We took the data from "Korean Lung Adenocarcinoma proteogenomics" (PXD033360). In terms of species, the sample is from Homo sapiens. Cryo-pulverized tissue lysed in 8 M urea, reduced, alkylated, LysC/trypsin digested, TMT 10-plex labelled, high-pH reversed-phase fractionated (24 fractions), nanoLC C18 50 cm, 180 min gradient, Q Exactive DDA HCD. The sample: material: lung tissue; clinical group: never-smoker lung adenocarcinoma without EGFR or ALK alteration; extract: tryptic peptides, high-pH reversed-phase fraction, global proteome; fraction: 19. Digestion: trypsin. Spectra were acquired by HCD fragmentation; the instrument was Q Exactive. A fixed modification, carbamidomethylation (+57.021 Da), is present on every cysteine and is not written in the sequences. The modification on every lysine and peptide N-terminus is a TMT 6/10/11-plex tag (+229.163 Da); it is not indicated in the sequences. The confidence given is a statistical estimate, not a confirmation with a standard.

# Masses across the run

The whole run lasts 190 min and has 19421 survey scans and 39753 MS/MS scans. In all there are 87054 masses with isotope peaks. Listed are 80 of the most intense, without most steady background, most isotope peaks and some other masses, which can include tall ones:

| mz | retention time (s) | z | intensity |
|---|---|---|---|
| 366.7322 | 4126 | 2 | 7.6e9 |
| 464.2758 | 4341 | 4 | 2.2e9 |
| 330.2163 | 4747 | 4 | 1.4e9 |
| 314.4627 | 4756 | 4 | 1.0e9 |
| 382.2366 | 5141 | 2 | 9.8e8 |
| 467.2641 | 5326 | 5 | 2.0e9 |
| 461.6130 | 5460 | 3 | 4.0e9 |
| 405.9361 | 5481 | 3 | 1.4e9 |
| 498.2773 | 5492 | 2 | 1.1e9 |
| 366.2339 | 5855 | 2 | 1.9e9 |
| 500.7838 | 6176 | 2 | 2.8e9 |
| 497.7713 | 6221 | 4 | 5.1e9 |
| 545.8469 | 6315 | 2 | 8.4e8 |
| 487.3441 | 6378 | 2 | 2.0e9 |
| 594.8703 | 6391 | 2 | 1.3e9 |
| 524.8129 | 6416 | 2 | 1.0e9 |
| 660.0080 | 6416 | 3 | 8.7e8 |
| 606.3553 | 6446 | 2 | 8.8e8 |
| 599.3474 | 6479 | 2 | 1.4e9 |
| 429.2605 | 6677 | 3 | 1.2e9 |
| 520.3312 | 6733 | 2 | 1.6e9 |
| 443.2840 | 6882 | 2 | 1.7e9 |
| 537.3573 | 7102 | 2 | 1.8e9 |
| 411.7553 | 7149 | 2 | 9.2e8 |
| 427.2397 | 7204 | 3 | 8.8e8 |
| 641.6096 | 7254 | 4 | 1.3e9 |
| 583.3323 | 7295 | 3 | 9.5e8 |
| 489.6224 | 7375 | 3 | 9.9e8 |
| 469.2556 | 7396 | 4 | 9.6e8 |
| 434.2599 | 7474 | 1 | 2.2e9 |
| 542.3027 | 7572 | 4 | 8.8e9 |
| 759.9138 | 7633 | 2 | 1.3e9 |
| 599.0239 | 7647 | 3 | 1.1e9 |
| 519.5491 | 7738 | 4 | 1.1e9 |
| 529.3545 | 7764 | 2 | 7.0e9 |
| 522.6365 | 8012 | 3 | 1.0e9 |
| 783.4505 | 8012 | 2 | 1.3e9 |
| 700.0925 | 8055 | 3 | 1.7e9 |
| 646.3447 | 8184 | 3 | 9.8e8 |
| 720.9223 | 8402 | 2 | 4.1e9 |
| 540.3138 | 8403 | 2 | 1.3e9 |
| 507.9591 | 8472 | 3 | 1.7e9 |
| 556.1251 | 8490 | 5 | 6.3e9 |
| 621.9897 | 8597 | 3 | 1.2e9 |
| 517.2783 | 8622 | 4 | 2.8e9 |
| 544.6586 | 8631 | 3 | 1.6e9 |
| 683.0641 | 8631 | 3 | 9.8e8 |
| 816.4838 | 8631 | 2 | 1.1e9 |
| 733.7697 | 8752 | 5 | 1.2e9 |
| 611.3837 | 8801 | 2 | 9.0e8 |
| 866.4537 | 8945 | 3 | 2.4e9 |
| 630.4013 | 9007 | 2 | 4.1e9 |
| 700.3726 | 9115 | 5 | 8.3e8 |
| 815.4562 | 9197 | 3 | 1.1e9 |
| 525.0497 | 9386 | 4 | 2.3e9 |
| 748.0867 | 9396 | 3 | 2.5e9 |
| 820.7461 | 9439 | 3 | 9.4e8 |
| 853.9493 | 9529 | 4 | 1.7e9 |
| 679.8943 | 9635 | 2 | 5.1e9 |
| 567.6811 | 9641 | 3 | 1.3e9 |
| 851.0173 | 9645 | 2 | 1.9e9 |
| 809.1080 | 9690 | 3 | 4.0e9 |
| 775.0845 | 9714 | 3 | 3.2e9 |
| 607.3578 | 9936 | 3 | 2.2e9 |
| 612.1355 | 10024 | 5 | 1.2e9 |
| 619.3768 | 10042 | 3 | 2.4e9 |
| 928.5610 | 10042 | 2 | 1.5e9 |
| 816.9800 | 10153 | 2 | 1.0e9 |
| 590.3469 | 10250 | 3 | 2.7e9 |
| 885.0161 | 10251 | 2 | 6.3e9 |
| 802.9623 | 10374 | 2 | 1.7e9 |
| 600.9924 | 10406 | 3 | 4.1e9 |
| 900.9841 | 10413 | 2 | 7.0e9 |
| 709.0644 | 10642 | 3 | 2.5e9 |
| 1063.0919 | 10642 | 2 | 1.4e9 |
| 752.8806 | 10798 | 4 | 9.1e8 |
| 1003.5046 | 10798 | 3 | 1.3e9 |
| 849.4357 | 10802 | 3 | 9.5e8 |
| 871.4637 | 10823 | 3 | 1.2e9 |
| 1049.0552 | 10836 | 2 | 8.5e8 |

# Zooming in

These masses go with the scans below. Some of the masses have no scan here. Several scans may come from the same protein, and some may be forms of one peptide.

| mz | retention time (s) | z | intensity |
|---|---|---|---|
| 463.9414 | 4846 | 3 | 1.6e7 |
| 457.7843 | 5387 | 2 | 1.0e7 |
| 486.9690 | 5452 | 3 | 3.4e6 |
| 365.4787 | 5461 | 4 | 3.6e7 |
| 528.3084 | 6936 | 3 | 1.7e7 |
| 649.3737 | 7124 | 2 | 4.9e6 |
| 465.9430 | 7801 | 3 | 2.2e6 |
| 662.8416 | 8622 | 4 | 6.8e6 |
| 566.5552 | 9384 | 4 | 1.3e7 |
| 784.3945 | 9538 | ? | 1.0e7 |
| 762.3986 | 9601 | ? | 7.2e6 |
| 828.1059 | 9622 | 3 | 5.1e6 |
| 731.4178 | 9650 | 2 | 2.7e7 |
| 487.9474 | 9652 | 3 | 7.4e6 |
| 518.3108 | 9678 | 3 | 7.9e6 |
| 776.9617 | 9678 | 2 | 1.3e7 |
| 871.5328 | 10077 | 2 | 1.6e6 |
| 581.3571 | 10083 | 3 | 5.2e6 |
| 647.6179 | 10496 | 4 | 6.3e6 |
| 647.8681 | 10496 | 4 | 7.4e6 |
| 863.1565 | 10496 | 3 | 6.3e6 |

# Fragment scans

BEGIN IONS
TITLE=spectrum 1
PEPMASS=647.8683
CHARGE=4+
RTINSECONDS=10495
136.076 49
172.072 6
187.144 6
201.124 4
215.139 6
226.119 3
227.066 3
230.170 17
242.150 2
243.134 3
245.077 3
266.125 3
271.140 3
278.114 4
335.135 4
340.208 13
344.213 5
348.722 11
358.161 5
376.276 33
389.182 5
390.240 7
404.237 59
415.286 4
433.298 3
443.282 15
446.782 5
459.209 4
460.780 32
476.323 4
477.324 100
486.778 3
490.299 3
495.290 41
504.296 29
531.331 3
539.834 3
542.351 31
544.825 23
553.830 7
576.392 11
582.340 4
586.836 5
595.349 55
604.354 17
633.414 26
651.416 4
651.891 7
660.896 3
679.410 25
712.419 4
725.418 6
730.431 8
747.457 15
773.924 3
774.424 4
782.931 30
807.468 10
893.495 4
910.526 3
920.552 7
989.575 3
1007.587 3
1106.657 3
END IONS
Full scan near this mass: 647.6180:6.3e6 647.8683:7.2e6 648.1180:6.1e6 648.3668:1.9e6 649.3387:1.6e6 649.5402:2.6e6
Fragment assignments: 376.276: y1, 477.324: y2, 576.392: y3, 633.414: y4, 747.457: y5, 910.526: y6, 344.213: b1, 443.282: b2, 542.351: b3, 679.410: b4, 340.208: b4^2+, 807.468: b5, 404.237: b5^2+, 920.552: b6, 460.780: b6^2+, 1007.587: b7, 504.296: b7^2+, 1106.657: b8, 553.830: b8^2+, 604.354: b9^2+, 660.896: b10^2+, 725.418: b11^2+, 782.931: b12^2+, 730.431: y5-NH3, 893.495: y6-NH3, 989.575: b7-H2O, 495.290: b7-H2O^2+, 544.825: b8-H2O^2+, 595.349: b9-H2O^2+, 651.891: b10-H2O^2+, 773.924: b12-H2O^2+, 774.424: b12-NH3^2+, 415.286: a2, 651.416: a4, 172.072: NG internal, 187.144: TL-CO internal, 201.124: LS internal, 215.139: TL internal, 227.066: ED-H2O internal, 242.150: QL internal, 243.134: LE internal, 245.077: ED internal, 266.125: HQ internal, 271.140: NGV internal, 278.114: YN internal, 335.135: YNG internal, 358.161: LED internal, 459.209: TLED internal, 136.076: Imm-Y, 230.170: cleaved tag
Call: NVVHQLSVTLEDLYNGVTK at M+1
Reliability: firm, 99%

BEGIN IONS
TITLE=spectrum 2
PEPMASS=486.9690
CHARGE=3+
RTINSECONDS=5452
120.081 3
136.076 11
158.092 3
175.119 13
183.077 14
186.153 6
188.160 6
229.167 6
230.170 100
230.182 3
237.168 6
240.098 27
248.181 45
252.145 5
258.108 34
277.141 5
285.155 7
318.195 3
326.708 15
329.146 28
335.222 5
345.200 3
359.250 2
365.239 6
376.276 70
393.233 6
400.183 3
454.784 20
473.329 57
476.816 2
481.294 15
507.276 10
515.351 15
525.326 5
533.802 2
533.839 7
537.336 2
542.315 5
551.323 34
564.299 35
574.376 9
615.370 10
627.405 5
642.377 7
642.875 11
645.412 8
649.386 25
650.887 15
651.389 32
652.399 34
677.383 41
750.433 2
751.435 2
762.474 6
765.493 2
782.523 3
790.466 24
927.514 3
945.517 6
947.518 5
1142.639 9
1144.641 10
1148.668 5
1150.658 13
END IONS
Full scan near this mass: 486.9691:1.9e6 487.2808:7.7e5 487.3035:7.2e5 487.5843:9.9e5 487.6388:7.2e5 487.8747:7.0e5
Fragment assignments: 376.276: y1, 335.222: y3^2+, 782.523: y4, 476.816: y6^2+, 533.839: y7^2+, 393.233: b1, 507.276: b2, 564.299: b3, 677.383: b4, 790.466: b5, 542.315: b7^2+, 359.250: y1-NH3, 515.351: y2-NH3, 326.708: y3-NH3^2+, 765.493: y4-NH3, 525.326: y7-NH3^2+, 533.802: b7-NH3^2+, 365.239: a1, 649.386: a4, 762.474: a5, 481.294: p-NH3^3+, 285.155: NGL internal, 136.076: Imm-Y, 230.170: cleaved tag
Call: YNGLIHRK
Reliability: firm, 99%

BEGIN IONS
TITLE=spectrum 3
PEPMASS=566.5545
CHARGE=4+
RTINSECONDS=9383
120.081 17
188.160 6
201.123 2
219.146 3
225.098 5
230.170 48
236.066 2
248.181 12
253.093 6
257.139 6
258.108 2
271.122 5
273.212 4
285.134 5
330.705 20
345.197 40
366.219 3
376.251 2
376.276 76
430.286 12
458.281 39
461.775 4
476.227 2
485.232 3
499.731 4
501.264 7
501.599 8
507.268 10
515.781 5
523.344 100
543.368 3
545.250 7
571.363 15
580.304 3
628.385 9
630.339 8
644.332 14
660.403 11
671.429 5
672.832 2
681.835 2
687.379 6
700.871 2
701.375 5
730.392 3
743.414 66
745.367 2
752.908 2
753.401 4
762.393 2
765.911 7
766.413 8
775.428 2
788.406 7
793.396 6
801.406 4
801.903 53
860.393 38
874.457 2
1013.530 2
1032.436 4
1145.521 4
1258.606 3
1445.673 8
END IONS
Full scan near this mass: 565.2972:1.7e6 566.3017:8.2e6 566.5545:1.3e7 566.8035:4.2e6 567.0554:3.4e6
Fragment assignments: 376.276: y1, 523.344: y2, 660.403: y3, 330.705: y3^2+, 775.428: y4, 507.268: y10^3+, 345.197: b1, 458.281: b2, 571.363: b3, 628.385: b4, 743.414: b5, 874.457: b6, 515.781: b7^2+, 580.304: b8^2+, 644.332: b9^2+, 700.871: b10^2+, 801.903: b12^2+, 1013.530: b7-NH3, 793.396: b12-NH3^2+, 430.286: a2, 543.368: a3, 201.123: LS internal, 225.098: DH-CO internal, 253.093: DH internal, 257.139: HF-CO internal, 258.108: EQ internal, 285.134: HF internal, 545.250: MREQ internal, 120.081: Imm-F, 230.170: cleaved tag, 701.375: b10^2+ M+1
Call: DLIGDMREQLSDHFK at M+1
Reliability: firm, 99%

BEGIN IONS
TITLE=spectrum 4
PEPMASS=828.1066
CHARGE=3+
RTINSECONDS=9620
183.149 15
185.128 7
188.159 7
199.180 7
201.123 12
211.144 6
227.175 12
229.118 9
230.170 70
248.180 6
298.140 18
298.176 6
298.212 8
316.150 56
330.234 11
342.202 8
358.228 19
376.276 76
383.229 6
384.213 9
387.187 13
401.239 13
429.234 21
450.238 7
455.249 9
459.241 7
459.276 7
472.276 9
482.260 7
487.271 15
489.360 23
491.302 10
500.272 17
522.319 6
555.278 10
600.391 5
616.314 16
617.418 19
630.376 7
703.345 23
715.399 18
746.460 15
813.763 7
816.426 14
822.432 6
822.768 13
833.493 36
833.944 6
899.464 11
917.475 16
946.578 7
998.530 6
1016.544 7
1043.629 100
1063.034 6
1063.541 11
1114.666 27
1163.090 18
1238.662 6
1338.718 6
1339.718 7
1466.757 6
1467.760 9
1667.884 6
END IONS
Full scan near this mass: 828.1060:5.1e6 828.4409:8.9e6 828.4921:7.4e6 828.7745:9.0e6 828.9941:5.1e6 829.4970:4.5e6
Fragment assignments: 376.276: y1, 491.302: y2, 1466.757: y10, 833.944: y12^2+, 998.530: y15^2+, 358.228: b1, 487.271: b2, 616.314: b3, 703.345: b4, 816.426: b5, 917.475: b6, 1016.544: b7, 630.376: y3-NH3, 899.464: b6-H2O, 330.234: a1, 459.276: a2, 822.432: p-NH3^3+, 401.239: SITV internal, 230.170: cleaved tag, 822.768: p-NH3^3+ M+1, 1467.760: y10 M+1
Call: QEESITVQTMMNTLRDK
Reliability: firm, 99%

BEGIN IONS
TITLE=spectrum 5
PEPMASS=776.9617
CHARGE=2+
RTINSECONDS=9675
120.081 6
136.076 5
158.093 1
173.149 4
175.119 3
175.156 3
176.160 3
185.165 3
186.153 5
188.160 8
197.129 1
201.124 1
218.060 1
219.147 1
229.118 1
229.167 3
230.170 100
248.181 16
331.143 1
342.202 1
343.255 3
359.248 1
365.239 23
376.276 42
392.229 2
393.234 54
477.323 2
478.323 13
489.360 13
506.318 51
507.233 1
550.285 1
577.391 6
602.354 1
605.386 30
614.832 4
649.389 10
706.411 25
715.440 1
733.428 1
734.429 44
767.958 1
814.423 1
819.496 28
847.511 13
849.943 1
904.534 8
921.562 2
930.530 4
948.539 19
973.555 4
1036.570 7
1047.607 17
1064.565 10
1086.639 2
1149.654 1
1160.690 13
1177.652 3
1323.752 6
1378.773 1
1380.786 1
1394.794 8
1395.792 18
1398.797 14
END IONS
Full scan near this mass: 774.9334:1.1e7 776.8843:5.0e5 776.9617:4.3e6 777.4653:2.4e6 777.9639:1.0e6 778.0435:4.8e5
Fragment assignments: 376.276: y1, 489.360: y2, 649.389: y3, 706.411: y4, 819.496: y5, 948.539: y6, 1047.607: y7, 1160.690: y8, 393.234: b1, 506.318: b2, 605.386: b3, 734.429: b4, 847.511: b5, 904.534: b6, 1064.565: b7, 1177.652: b8, 359.248: y1-NH3, 930.530: y6-H2O, 365.239: a1, 478.323: a2, 577.391: a3, 1036.570: a7, 1149.654: a8, 767.958: p-H2O^2+, 201.124: VE-CO internal, 218.060: GC internal, 229.118: VE internal, 331.143: LGC internal, 342.202: LVE internal, 136.076: Imm-Y, 230.170: cleaved tag
Call: YLVELGCIK
Reliability: firm, 99%

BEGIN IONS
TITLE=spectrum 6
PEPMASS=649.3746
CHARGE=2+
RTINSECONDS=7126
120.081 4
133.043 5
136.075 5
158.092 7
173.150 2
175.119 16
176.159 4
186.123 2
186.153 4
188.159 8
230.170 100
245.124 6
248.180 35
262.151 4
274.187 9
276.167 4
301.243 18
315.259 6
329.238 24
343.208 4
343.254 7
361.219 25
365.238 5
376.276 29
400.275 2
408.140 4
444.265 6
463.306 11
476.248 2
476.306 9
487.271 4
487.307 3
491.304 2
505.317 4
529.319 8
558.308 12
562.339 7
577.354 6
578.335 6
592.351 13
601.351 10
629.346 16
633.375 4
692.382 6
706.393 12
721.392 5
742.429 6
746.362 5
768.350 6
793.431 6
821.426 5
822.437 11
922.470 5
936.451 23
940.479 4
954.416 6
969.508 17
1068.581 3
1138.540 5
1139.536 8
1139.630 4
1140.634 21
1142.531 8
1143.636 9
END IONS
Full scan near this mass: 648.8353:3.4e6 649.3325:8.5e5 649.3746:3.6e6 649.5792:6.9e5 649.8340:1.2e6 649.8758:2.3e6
Fragment assignments: 376.276: y1, 505.317: y2, 592.351: y3, 721.392: y4, 822.437: y5, 969.508: y6, 329.238: b1, 476.306: b2, 577.354: b3, 706.393: b4, 793.431: b5, 922.470: b6, 487.307: y2-H2O, 476.248: y6-H2O^2+, 301.243: a1, 120.081: Imm-F, 230.170: cleaved tag
Call: VFTESEK
Reliability: firm, 99%
Probably co-isolated: VDNALQSGNSQESVTEQDSK (4+), giving 444.265: b2, 463.306: y2, 558.308: b3, 578.335: y3, 629.346: b4, 742.429: b5

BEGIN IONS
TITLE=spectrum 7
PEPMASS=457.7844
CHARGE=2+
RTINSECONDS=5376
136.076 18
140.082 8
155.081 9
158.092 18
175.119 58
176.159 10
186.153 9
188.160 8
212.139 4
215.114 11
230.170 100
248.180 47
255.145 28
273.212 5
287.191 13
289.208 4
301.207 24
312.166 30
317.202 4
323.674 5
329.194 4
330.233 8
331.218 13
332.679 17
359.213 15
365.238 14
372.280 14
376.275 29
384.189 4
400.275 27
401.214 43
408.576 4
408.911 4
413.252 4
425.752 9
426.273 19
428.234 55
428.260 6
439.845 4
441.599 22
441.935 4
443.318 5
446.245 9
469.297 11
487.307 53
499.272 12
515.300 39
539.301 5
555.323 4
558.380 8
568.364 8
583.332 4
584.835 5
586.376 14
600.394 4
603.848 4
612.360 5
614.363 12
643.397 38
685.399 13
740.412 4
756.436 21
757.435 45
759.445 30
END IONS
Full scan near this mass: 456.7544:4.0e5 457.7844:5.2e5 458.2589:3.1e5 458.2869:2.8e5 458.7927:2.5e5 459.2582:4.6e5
Fragment assignments: 175.119: y1, 329.194: y3, 428.260: y4, 515.300: y5, 614.363: y6, 301.207: b1, 400.275: b2, 487.307: b3, 586.376: b4, 643.397: b5, 158.092: y1-NH3, 255.145: y2-NH3, 312.166: y3-NH3, 469.297: b3-H2O, 568.364: b4-H2O, 273.212: a1, 372.280: a2, 558.380: a4, 230.170: cleaved tag
Call: AVSVGPR
Reliability: firm, 99%

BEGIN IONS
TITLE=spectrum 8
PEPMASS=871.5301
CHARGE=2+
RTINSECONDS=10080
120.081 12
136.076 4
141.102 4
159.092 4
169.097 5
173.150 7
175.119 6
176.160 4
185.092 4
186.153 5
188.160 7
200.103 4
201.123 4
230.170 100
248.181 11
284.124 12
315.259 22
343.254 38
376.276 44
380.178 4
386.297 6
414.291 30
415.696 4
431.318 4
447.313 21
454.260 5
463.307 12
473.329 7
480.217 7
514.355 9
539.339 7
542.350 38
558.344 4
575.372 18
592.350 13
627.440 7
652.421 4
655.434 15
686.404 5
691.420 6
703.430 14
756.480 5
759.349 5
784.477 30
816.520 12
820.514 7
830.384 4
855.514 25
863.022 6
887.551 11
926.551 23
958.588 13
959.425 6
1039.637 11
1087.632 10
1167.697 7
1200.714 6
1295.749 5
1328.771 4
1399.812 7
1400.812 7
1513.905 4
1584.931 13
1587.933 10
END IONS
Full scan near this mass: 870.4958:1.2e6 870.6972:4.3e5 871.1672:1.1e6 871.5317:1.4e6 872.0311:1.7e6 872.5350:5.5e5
Fragment assignments: 376.276: y1, 447.313: y2, 575.372: y3, 703.430: y4, 816.520: y5, 887.551: y6, 958.588: y7, 1087.632: y8, 1200.714: y9, 1328.771: y10, 1399.812: y11, 343.254: b1, 414.291: b2, 542.350: b3, 655.434: b4, 784.477: b5, 855.514: b6, 926.551: b7, 1039.637: b8, 1167.697: b9, 1295.749: b10, 558.344: y3-NH3, 686.404: y4-NH3, 592.350: y9-NH3^2+, 315.259: a1, 386.297: a2, 514.355: a3, 627.440: a4, 756.480: a5, 863.022: p-NH3^2+, 200.103: AQ internal, 230.170: cleaved tag, 1400.812: y11 M+1
Call: LAQLEAALQQAK
Reliability: firm, 99%

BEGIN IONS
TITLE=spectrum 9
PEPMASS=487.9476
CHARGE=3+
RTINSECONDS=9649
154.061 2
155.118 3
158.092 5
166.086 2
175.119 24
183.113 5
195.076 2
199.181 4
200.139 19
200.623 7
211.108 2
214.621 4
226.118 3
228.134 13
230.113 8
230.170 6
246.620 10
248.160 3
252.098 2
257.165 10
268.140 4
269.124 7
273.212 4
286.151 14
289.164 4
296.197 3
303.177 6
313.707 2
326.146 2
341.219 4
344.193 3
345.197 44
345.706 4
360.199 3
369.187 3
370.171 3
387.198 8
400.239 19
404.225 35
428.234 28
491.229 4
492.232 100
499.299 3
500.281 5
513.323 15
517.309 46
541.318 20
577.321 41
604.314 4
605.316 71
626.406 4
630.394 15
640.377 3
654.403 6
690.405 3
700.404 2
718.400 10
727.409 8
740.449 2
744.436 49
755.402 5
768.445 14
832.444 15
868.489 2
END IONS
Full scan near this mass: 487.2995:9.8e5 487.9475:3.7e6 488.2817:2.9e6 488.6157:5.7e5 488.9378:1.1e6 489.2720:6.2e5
Fragment assignments: 175.119: y1, 303.177: y2, 404.225: y3, 517.309: y4, 630.394: y5, 744.436: y6, 345.197: b1, 492.232: b2, 605.316: b3, 718.400: b4, 832.444: b5, 158.092: y1-NH3, 286.151: y2-NH3, 387.198: y3-NH3, 499.299: y4-H2O, 500.281: y4-NH3, 727.409: y6-NH3, 428.234: b2-CH4SO, 541.318: b3-CH4SO, 654.403: b4-CH4SO, 768.445: b5-CH4SO, 577.321: a3, 690.405: a4, 200.139: IN-CO internal, 228.134: IN internal, 230.113: TQ internal, 341.219: LIN internal, 230.170: cleaved tag
Call: DM[+15.9949]LINILTQR
Reliability: firm, 99%

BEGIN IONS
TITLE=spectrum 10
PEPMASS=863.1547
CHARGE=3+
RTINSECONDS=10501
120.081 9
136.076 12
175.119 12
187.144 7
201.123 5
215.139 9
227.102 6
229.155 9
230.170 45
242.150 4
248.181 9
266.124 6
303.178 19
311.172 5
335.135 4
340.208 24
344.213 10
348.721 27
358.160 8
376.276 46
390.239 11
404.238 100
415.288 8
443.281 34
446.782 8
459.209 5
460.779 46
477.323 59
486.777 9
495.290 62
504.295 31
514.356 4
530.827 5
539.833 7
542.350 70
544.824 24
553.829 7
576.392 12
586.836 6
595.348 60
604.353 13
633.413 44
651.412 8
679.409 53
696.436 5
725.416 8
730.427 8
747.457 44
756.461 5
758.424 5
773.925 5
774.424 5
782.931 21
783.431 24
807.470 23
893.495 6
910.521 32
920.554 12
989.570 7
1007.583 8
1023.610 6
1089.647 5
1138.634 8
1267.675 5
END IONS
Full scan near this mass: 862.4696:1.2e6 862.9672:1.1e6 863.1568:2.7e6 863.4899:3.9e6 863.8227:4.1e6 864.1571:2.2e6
Fragment assignments: 376.276: y1, 477.323: y2, 576.392: y3, 633.413: y4, 747.457: y5, 910.521: y6, 1023.610: y7, 1138.634: y8, 1267.675: y9, 344.213: b1, 443.281: b2, 542.350: b3, 679.409: b4, 340.208: b4^2+, 807.470: b5, 404.238: b5^2+, 920.554: b6, 460.779: b6^2+, 1007.583: b7, 504.295: b7^2+, 553.829: b8^2+, 604.353: b9^2+, 725.416: b11^2+, 782.931: b12^2+, 730.427: y5-NH3, 893.495: y6-NH3, 989.570: b7-H2O, 495.290: b7-H2O^2+, 544.824: b8-H2O^2+, 595.348: b9-H2O^2+, 773.925: b12-H2O^2+, 774.424: b12-NH3^2+, 415.288: a2, 514.356: a3, 651.412: a4, 187.144: TL-CO internal, 201.123: LS internal, 215.139: TL internal, 242.150: QL internal, 266.124: HQ internal, 335.135: YNG internal, 358.160: LED internal, 459.209: TLED internal, 136.076: Imm-Y, 230.170: cleaved tag, 783.431: b12^2+ M+1
Call: NVVHQLSVTLEDLYNGVTK
Reliability: firm, 99%

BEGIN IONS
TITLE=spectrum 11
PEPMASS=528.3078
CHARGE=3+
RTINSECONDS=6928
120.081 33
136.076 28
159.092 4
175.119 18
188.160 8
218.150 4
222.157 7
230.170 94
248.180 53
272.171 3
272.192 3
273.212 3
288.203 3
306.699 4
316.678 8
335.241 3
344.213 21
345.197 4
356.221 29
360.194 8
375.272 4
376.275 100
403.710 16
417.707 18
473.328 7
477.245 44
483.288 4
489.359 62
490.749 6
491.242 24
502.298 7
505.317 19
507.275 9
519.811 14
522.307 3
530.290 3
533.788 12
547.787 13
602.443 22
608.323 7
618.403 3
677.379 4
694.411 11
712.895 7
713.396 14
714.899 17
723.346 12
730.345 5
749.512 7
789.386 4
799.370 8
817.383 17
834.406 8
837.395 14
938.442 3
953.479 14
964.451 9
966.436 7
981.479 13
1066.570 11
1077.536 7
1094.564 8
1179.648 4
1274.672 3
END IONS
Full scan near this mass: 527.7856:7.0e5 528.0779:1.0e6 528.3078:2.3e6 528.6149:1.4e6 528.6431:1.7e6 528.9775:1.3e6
Fragment assignments: 376.275: y1, 489.359: y2, 602.443: y3, 749.512: y4, 834.406: b5, 417.707: b5^2+, 981.479: b6, 491.242: b6^2+, 1094.564: b7, 547.787: b7^2+, 1179.648: y8-H2O, 483.288: b2-NH3, 730.345: b4-NH3, 817.383: b5-NH3, 964.451: b6-NH3, 1077.536: b7-NH3, 953.479: a6, 1066.570: a7, 522.307: p-H2O^3+, 120.081: Imm-F, 230.170: cleaved tag
Call: RNCSSFLIK
Reliability: good, 90%

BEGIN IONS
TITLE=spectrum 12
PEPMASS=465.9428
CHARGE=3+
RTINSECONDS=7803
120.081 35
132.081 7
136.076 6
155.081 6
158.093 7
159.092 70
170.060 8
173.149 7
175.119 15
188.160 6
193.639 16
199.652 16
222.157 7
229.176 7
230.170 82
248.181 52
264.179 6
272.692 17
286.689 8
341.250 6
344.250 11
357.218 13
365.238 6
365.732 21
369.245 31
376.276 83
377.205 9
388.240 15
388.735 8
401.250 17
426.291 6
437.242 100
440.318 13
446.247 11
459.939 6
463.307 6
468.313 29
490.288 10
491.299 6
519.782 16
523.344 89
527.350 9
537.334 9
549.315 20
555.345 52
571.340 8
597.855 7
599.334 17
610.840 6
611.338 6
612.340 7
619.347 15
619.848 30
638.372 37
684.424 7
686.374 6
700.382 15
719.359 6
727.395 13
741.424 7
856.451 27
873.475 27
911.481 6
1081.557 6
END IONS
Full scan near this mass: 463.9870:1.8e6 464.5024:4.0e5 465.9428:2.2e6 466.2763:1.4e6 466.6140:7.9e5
Fragment assignments: 376.276: y1, 523.344: y2, 638.372: y3, 911.481: y5, 193.639: b1^2+, 286.689: b3^2+, 873.475: b5, 437.242: b5^2+, 468.313: b2-NH3, 555.345: b3-NH3, 741.424: b4-NH3, 856.451: b5-NH3, 459.939: p-H2O^3+, 120.081: Imm-F, 159.092: Imm-W, 230.170: cleaved tag
Call: RVSWDFK
Reliability: firm, 99%

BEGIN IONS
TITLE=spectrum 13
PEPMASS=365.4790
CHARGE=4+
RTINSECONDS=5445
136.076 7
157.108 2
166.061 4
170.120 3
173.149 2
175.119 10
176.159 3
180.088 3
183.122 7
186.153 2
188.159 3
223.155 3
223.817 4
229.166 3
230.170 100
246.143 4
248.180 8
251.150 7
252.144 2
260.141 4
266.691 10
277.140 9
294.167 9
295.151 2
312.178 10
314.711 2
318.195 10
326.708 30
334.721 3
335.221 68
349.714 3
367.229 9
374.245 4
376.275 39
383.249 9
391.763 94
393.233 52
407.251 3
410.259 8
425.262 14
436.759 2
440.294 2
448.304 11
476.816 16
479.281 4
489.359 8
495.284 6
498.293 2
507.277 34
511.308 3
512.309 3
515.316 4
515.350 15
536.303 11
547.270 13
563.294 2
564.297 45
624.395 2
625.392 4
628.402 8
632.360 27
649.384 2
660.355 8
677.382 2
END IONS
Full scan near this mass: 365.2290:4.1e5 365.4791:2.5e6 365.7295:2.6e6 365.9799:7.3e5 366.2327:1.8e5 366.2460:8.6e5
The same neutral mass as scan 2, at another charge and at about the same time. The peaks in common include that scan's b1, b2, b3, b4, y1, y3^2+ and y6^2+.
Fragment assignments: 376.275: y1, 266.691: y2^2+, 335.221: y3^2+, 223.817: y3^3+, 391.763: y4^2+, 448.304: y5^2+, 476.816: y6^2+, 393.233: b1, 507.277: b2, 564.297: b3, 677.382: b4, 515.350: y2-NH3, 326.708: y3-NH3^2+, 383.249: y4-NH3^2+, 547.270: b3-NH3, 660.355: b4-NH3, 479.281: a2, 536.303: a3, 649.384: a4, 223.155: IH-CO internal, 251.150: IH internal, 294.167: HR internal, 407.251: IHR internal, 136.076: Imm-Y, 230.170: cleaved tag
Call: YNGLIHRK
Reliability: firm, 99%

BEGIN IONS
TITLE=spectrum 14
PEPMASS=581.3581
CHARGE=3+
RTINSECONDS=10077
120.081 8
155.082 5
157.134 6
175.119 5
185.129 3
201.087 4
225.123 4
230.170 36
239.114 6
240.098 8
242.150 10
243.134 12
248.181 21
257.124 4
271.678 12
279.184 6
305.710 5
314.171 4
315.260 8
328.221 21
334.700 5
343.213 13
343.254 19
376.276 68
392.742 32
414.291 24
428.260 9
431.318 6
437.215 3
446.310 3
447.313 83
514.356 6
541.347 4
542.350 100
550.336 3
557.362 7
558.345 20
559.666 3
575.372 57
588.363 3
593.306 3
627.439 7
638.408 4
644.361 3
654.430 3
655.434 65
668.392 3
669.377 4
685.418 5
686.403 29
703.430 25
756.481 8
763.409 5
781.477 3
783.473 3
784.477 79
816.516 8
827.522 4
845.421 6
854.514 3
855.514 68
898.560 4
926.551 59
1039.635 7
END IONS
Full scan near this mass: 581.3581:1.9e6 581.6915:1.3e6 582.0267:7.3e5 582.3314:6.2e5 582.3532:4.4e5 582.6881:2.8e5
The same neutral mass as scan 8, at another charge and at about the same time. The peaks in common include scan 8's b6, b7, b8, y1, y2, y3, y4 and y5.
Fragment assignments: 376.276: y1, 447.313: y2, 575.372: y3, 703.430: y4, 816.516: y5, 343.254: b1, 414.291: b2, 542.350: b3, 655.434: b4, 784.477: b5, 855.514: b6, 926.551: b7, 1039.635: b8, 557.362: y3-H2O, 558.345: y3-NH3, 685.418: y4-H2O, 686.403: y4-NH3, 638.408: b4-NH3, 315.260: a1, 514.356: a3, 627.439: a4, 756.481: a5, 827.522: a6, 898.560: a7, 157.134: AL-CO internal, 185.129: AL internal, 201.087: EA internal, 225.123: LE-H2O internal, 242.150: QL internal, 243.134: LE internal, 257.124: QQ internal, 314.171: LEA internal, 230.170: cleaved tag
Call: LAQLEAALQQAK
Reliability: firm, 99%

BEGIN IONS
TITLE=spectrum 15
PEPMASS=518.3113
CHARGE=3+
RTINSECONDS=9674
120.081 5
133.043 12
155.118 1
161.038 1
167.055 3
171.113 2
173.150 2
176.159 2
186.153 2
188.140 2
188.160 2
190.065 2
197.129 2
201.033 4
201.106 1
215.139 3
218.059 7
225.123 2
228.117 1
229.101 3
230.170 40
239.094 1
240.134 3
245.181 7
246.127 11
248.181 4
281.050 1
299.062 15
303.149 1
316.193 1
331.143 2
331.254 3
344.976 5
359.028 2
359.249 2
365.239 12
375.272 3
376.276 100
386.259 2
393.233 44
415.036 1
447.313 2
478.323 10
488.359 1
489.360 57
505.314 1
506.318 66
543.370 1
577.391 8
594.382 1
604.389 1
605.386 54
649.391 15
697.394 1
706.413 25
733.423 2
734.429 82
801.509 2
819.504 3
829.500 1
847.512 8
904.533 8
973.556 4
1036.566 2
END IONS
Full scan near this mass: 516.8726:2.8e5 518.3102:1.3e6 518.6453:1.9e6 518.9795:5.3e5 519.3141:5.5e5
The same neutral mass as scan 5, in a different charge state and at about the same time. The peaks in common include scan 5's b4, b5, b6, y1, y2, y3, y4 and y5.
Fragment assignments: 376.276: y1, 489.360: y2, 245.181: y2^2+, 649.391: y3, 706.413: y4, 819.504: y5, 393.233: b1, 506.318: b2, 605.386: b3, 734.429: b4, 847.512: b5, 904.533: b6, 359.249: y1-NH3, 829.500: b5-H2O, 365.239: a1, 478.323: a2, 577.391: a3, 171.113: LG internal, 190.065: GC-CO internal, 218.059: GC internal, 331.143: LGC internal, 133.043: Imm-C(cam), 230.170: cleaved tag
Call: YLVELGCIK
Reliability: firm, 99%

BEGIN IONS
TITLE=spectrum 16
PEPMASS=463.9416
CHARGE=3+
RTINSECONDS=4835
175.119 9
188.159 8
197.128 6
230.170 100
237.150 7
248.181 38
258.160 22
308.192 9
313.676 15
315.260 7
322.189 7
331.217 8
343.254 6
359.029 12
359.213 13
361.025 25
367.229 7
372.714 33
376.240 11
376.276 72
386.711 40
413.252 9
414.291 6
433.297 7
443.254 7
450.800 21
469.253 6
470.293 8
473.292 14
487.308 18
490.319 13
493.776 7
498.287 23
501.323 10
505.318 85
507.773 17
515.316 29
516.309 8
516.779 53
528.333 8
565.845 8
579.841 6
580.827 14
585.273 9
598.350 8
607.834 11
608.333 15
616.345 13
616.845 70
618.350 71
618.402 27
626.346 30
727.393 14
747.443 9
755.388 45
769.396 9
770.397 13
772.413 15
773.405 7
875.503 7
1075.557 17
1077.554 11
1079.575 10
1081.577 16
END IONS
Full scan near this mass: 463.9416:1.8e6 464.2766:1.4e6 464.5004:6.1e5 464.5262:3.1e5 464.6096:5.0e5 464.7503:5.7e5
Fragment assignments: 376.276: y1, 505.318: y2, 618.402: y3, 747.443: y4, 875.503: y5, 516.309: y6^2+, 359.213: b1, 515.316: b2, 258.160: b2^2+, 322.189: b3^2+, 772.413: b4, 386.711: b4^2+, 443.254: b5^2+, 507.773: b6^2+, 487.308: y2-H2O, 498.287: b2-NH3, 626.346: b3-NH3, 313.676: b3-NH3^2+, 755.388: b4-NH3, 331.217: a1, 230.170: cleaved tag
Call: ERQEIEK
Reliability: tentative, 60%
Runners-up: ERQELEK, speculative, 35%
Mass alone cannot separate the I and L versions.

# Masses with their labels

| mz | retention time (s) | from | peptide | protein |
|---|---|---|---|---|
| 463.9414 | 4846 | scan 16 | ERQEIEK (I or L uncertain) | RBM25 (or a close relative) |
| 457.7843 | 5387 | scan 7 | AVSVGPR | SEMA4B |
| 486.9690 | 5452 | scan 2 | YNGLIHRK | RPL28 |
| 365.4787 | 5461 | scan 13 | YNGLIHRK | RPL28 |
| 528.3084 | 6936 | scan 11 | RNCSSFLIK | RPL28 |
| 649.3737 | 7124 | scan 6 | VFTESEK | SEMA4B |
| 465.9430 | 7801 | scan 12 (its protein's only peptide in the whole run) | RVSWDFK | PLXNC1 (rests on one peptide) |
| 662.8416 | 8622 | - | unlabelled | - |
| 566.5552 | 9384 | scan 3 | DLIGDMREQLSDHFK at M+1 | ANXA10 |
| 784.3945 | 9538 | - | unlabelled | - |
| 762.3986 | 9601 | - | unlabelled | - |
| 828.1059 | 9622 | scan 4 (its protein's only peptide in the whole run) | QEESITVQTMMNTLRDK | SCRN1 (rests on one peptide) |
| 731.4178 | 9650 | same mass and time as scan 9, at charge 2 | DM[+15.9949]LINILTQR | ANXA10 |
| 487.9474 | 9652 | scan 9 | DM[+15.9949]LINILTQR | ANXA10 |
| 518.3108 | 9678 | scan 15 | YLVELGCIK | KPNA1 |
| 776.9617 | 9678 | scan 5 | YLVELGCIK | KPNA1 |
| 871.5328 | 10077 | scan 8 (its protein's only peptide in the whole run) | LAQLEAALQQAK | KRT80 (or a close relative), a contaminant (rests on one peptide) |
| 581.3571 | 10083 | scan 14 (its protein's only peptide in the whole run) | LAQLEAALQQAK | KRT80 (or a close relative), a contaminant (rests on one peptide) |
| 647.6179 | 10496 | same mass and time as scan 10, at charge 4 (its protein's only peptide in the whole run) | NVVHQLSVTLEDLYNGVTK | DNAJA4 (rests on one peptide) |
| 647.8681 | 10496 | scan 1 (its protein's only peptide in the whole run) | NVVHQLSVTLEDLYNGVTK at M+1 | DNAJA4 (rests on one peptide) |
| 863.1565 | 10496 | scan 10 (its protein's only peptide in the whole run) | NVVHQLSVTLEDLYNGVTK | DNAJA4 (rests on one peptide) |

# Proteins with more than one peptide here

- Scans 2, 11 and 13: 2 peptides of Large ribosomal subunit protein eL28 (RPL28, P46779). These scans cover residues 11-19 and 40-47 of its 137 residues.
- Scans 3 and 9: 2 peptides of Annexin A10 (ANXA10, Q9UJ72). These scans cover residues 38-47 and 66-80 of its 324 residues.
- Scans 6 and 7: 2 peptides of Semaphorin-4B (SEMA4B, Q9NPR2). These scans cover residues 476-482 and 799-805 of its 837 residues.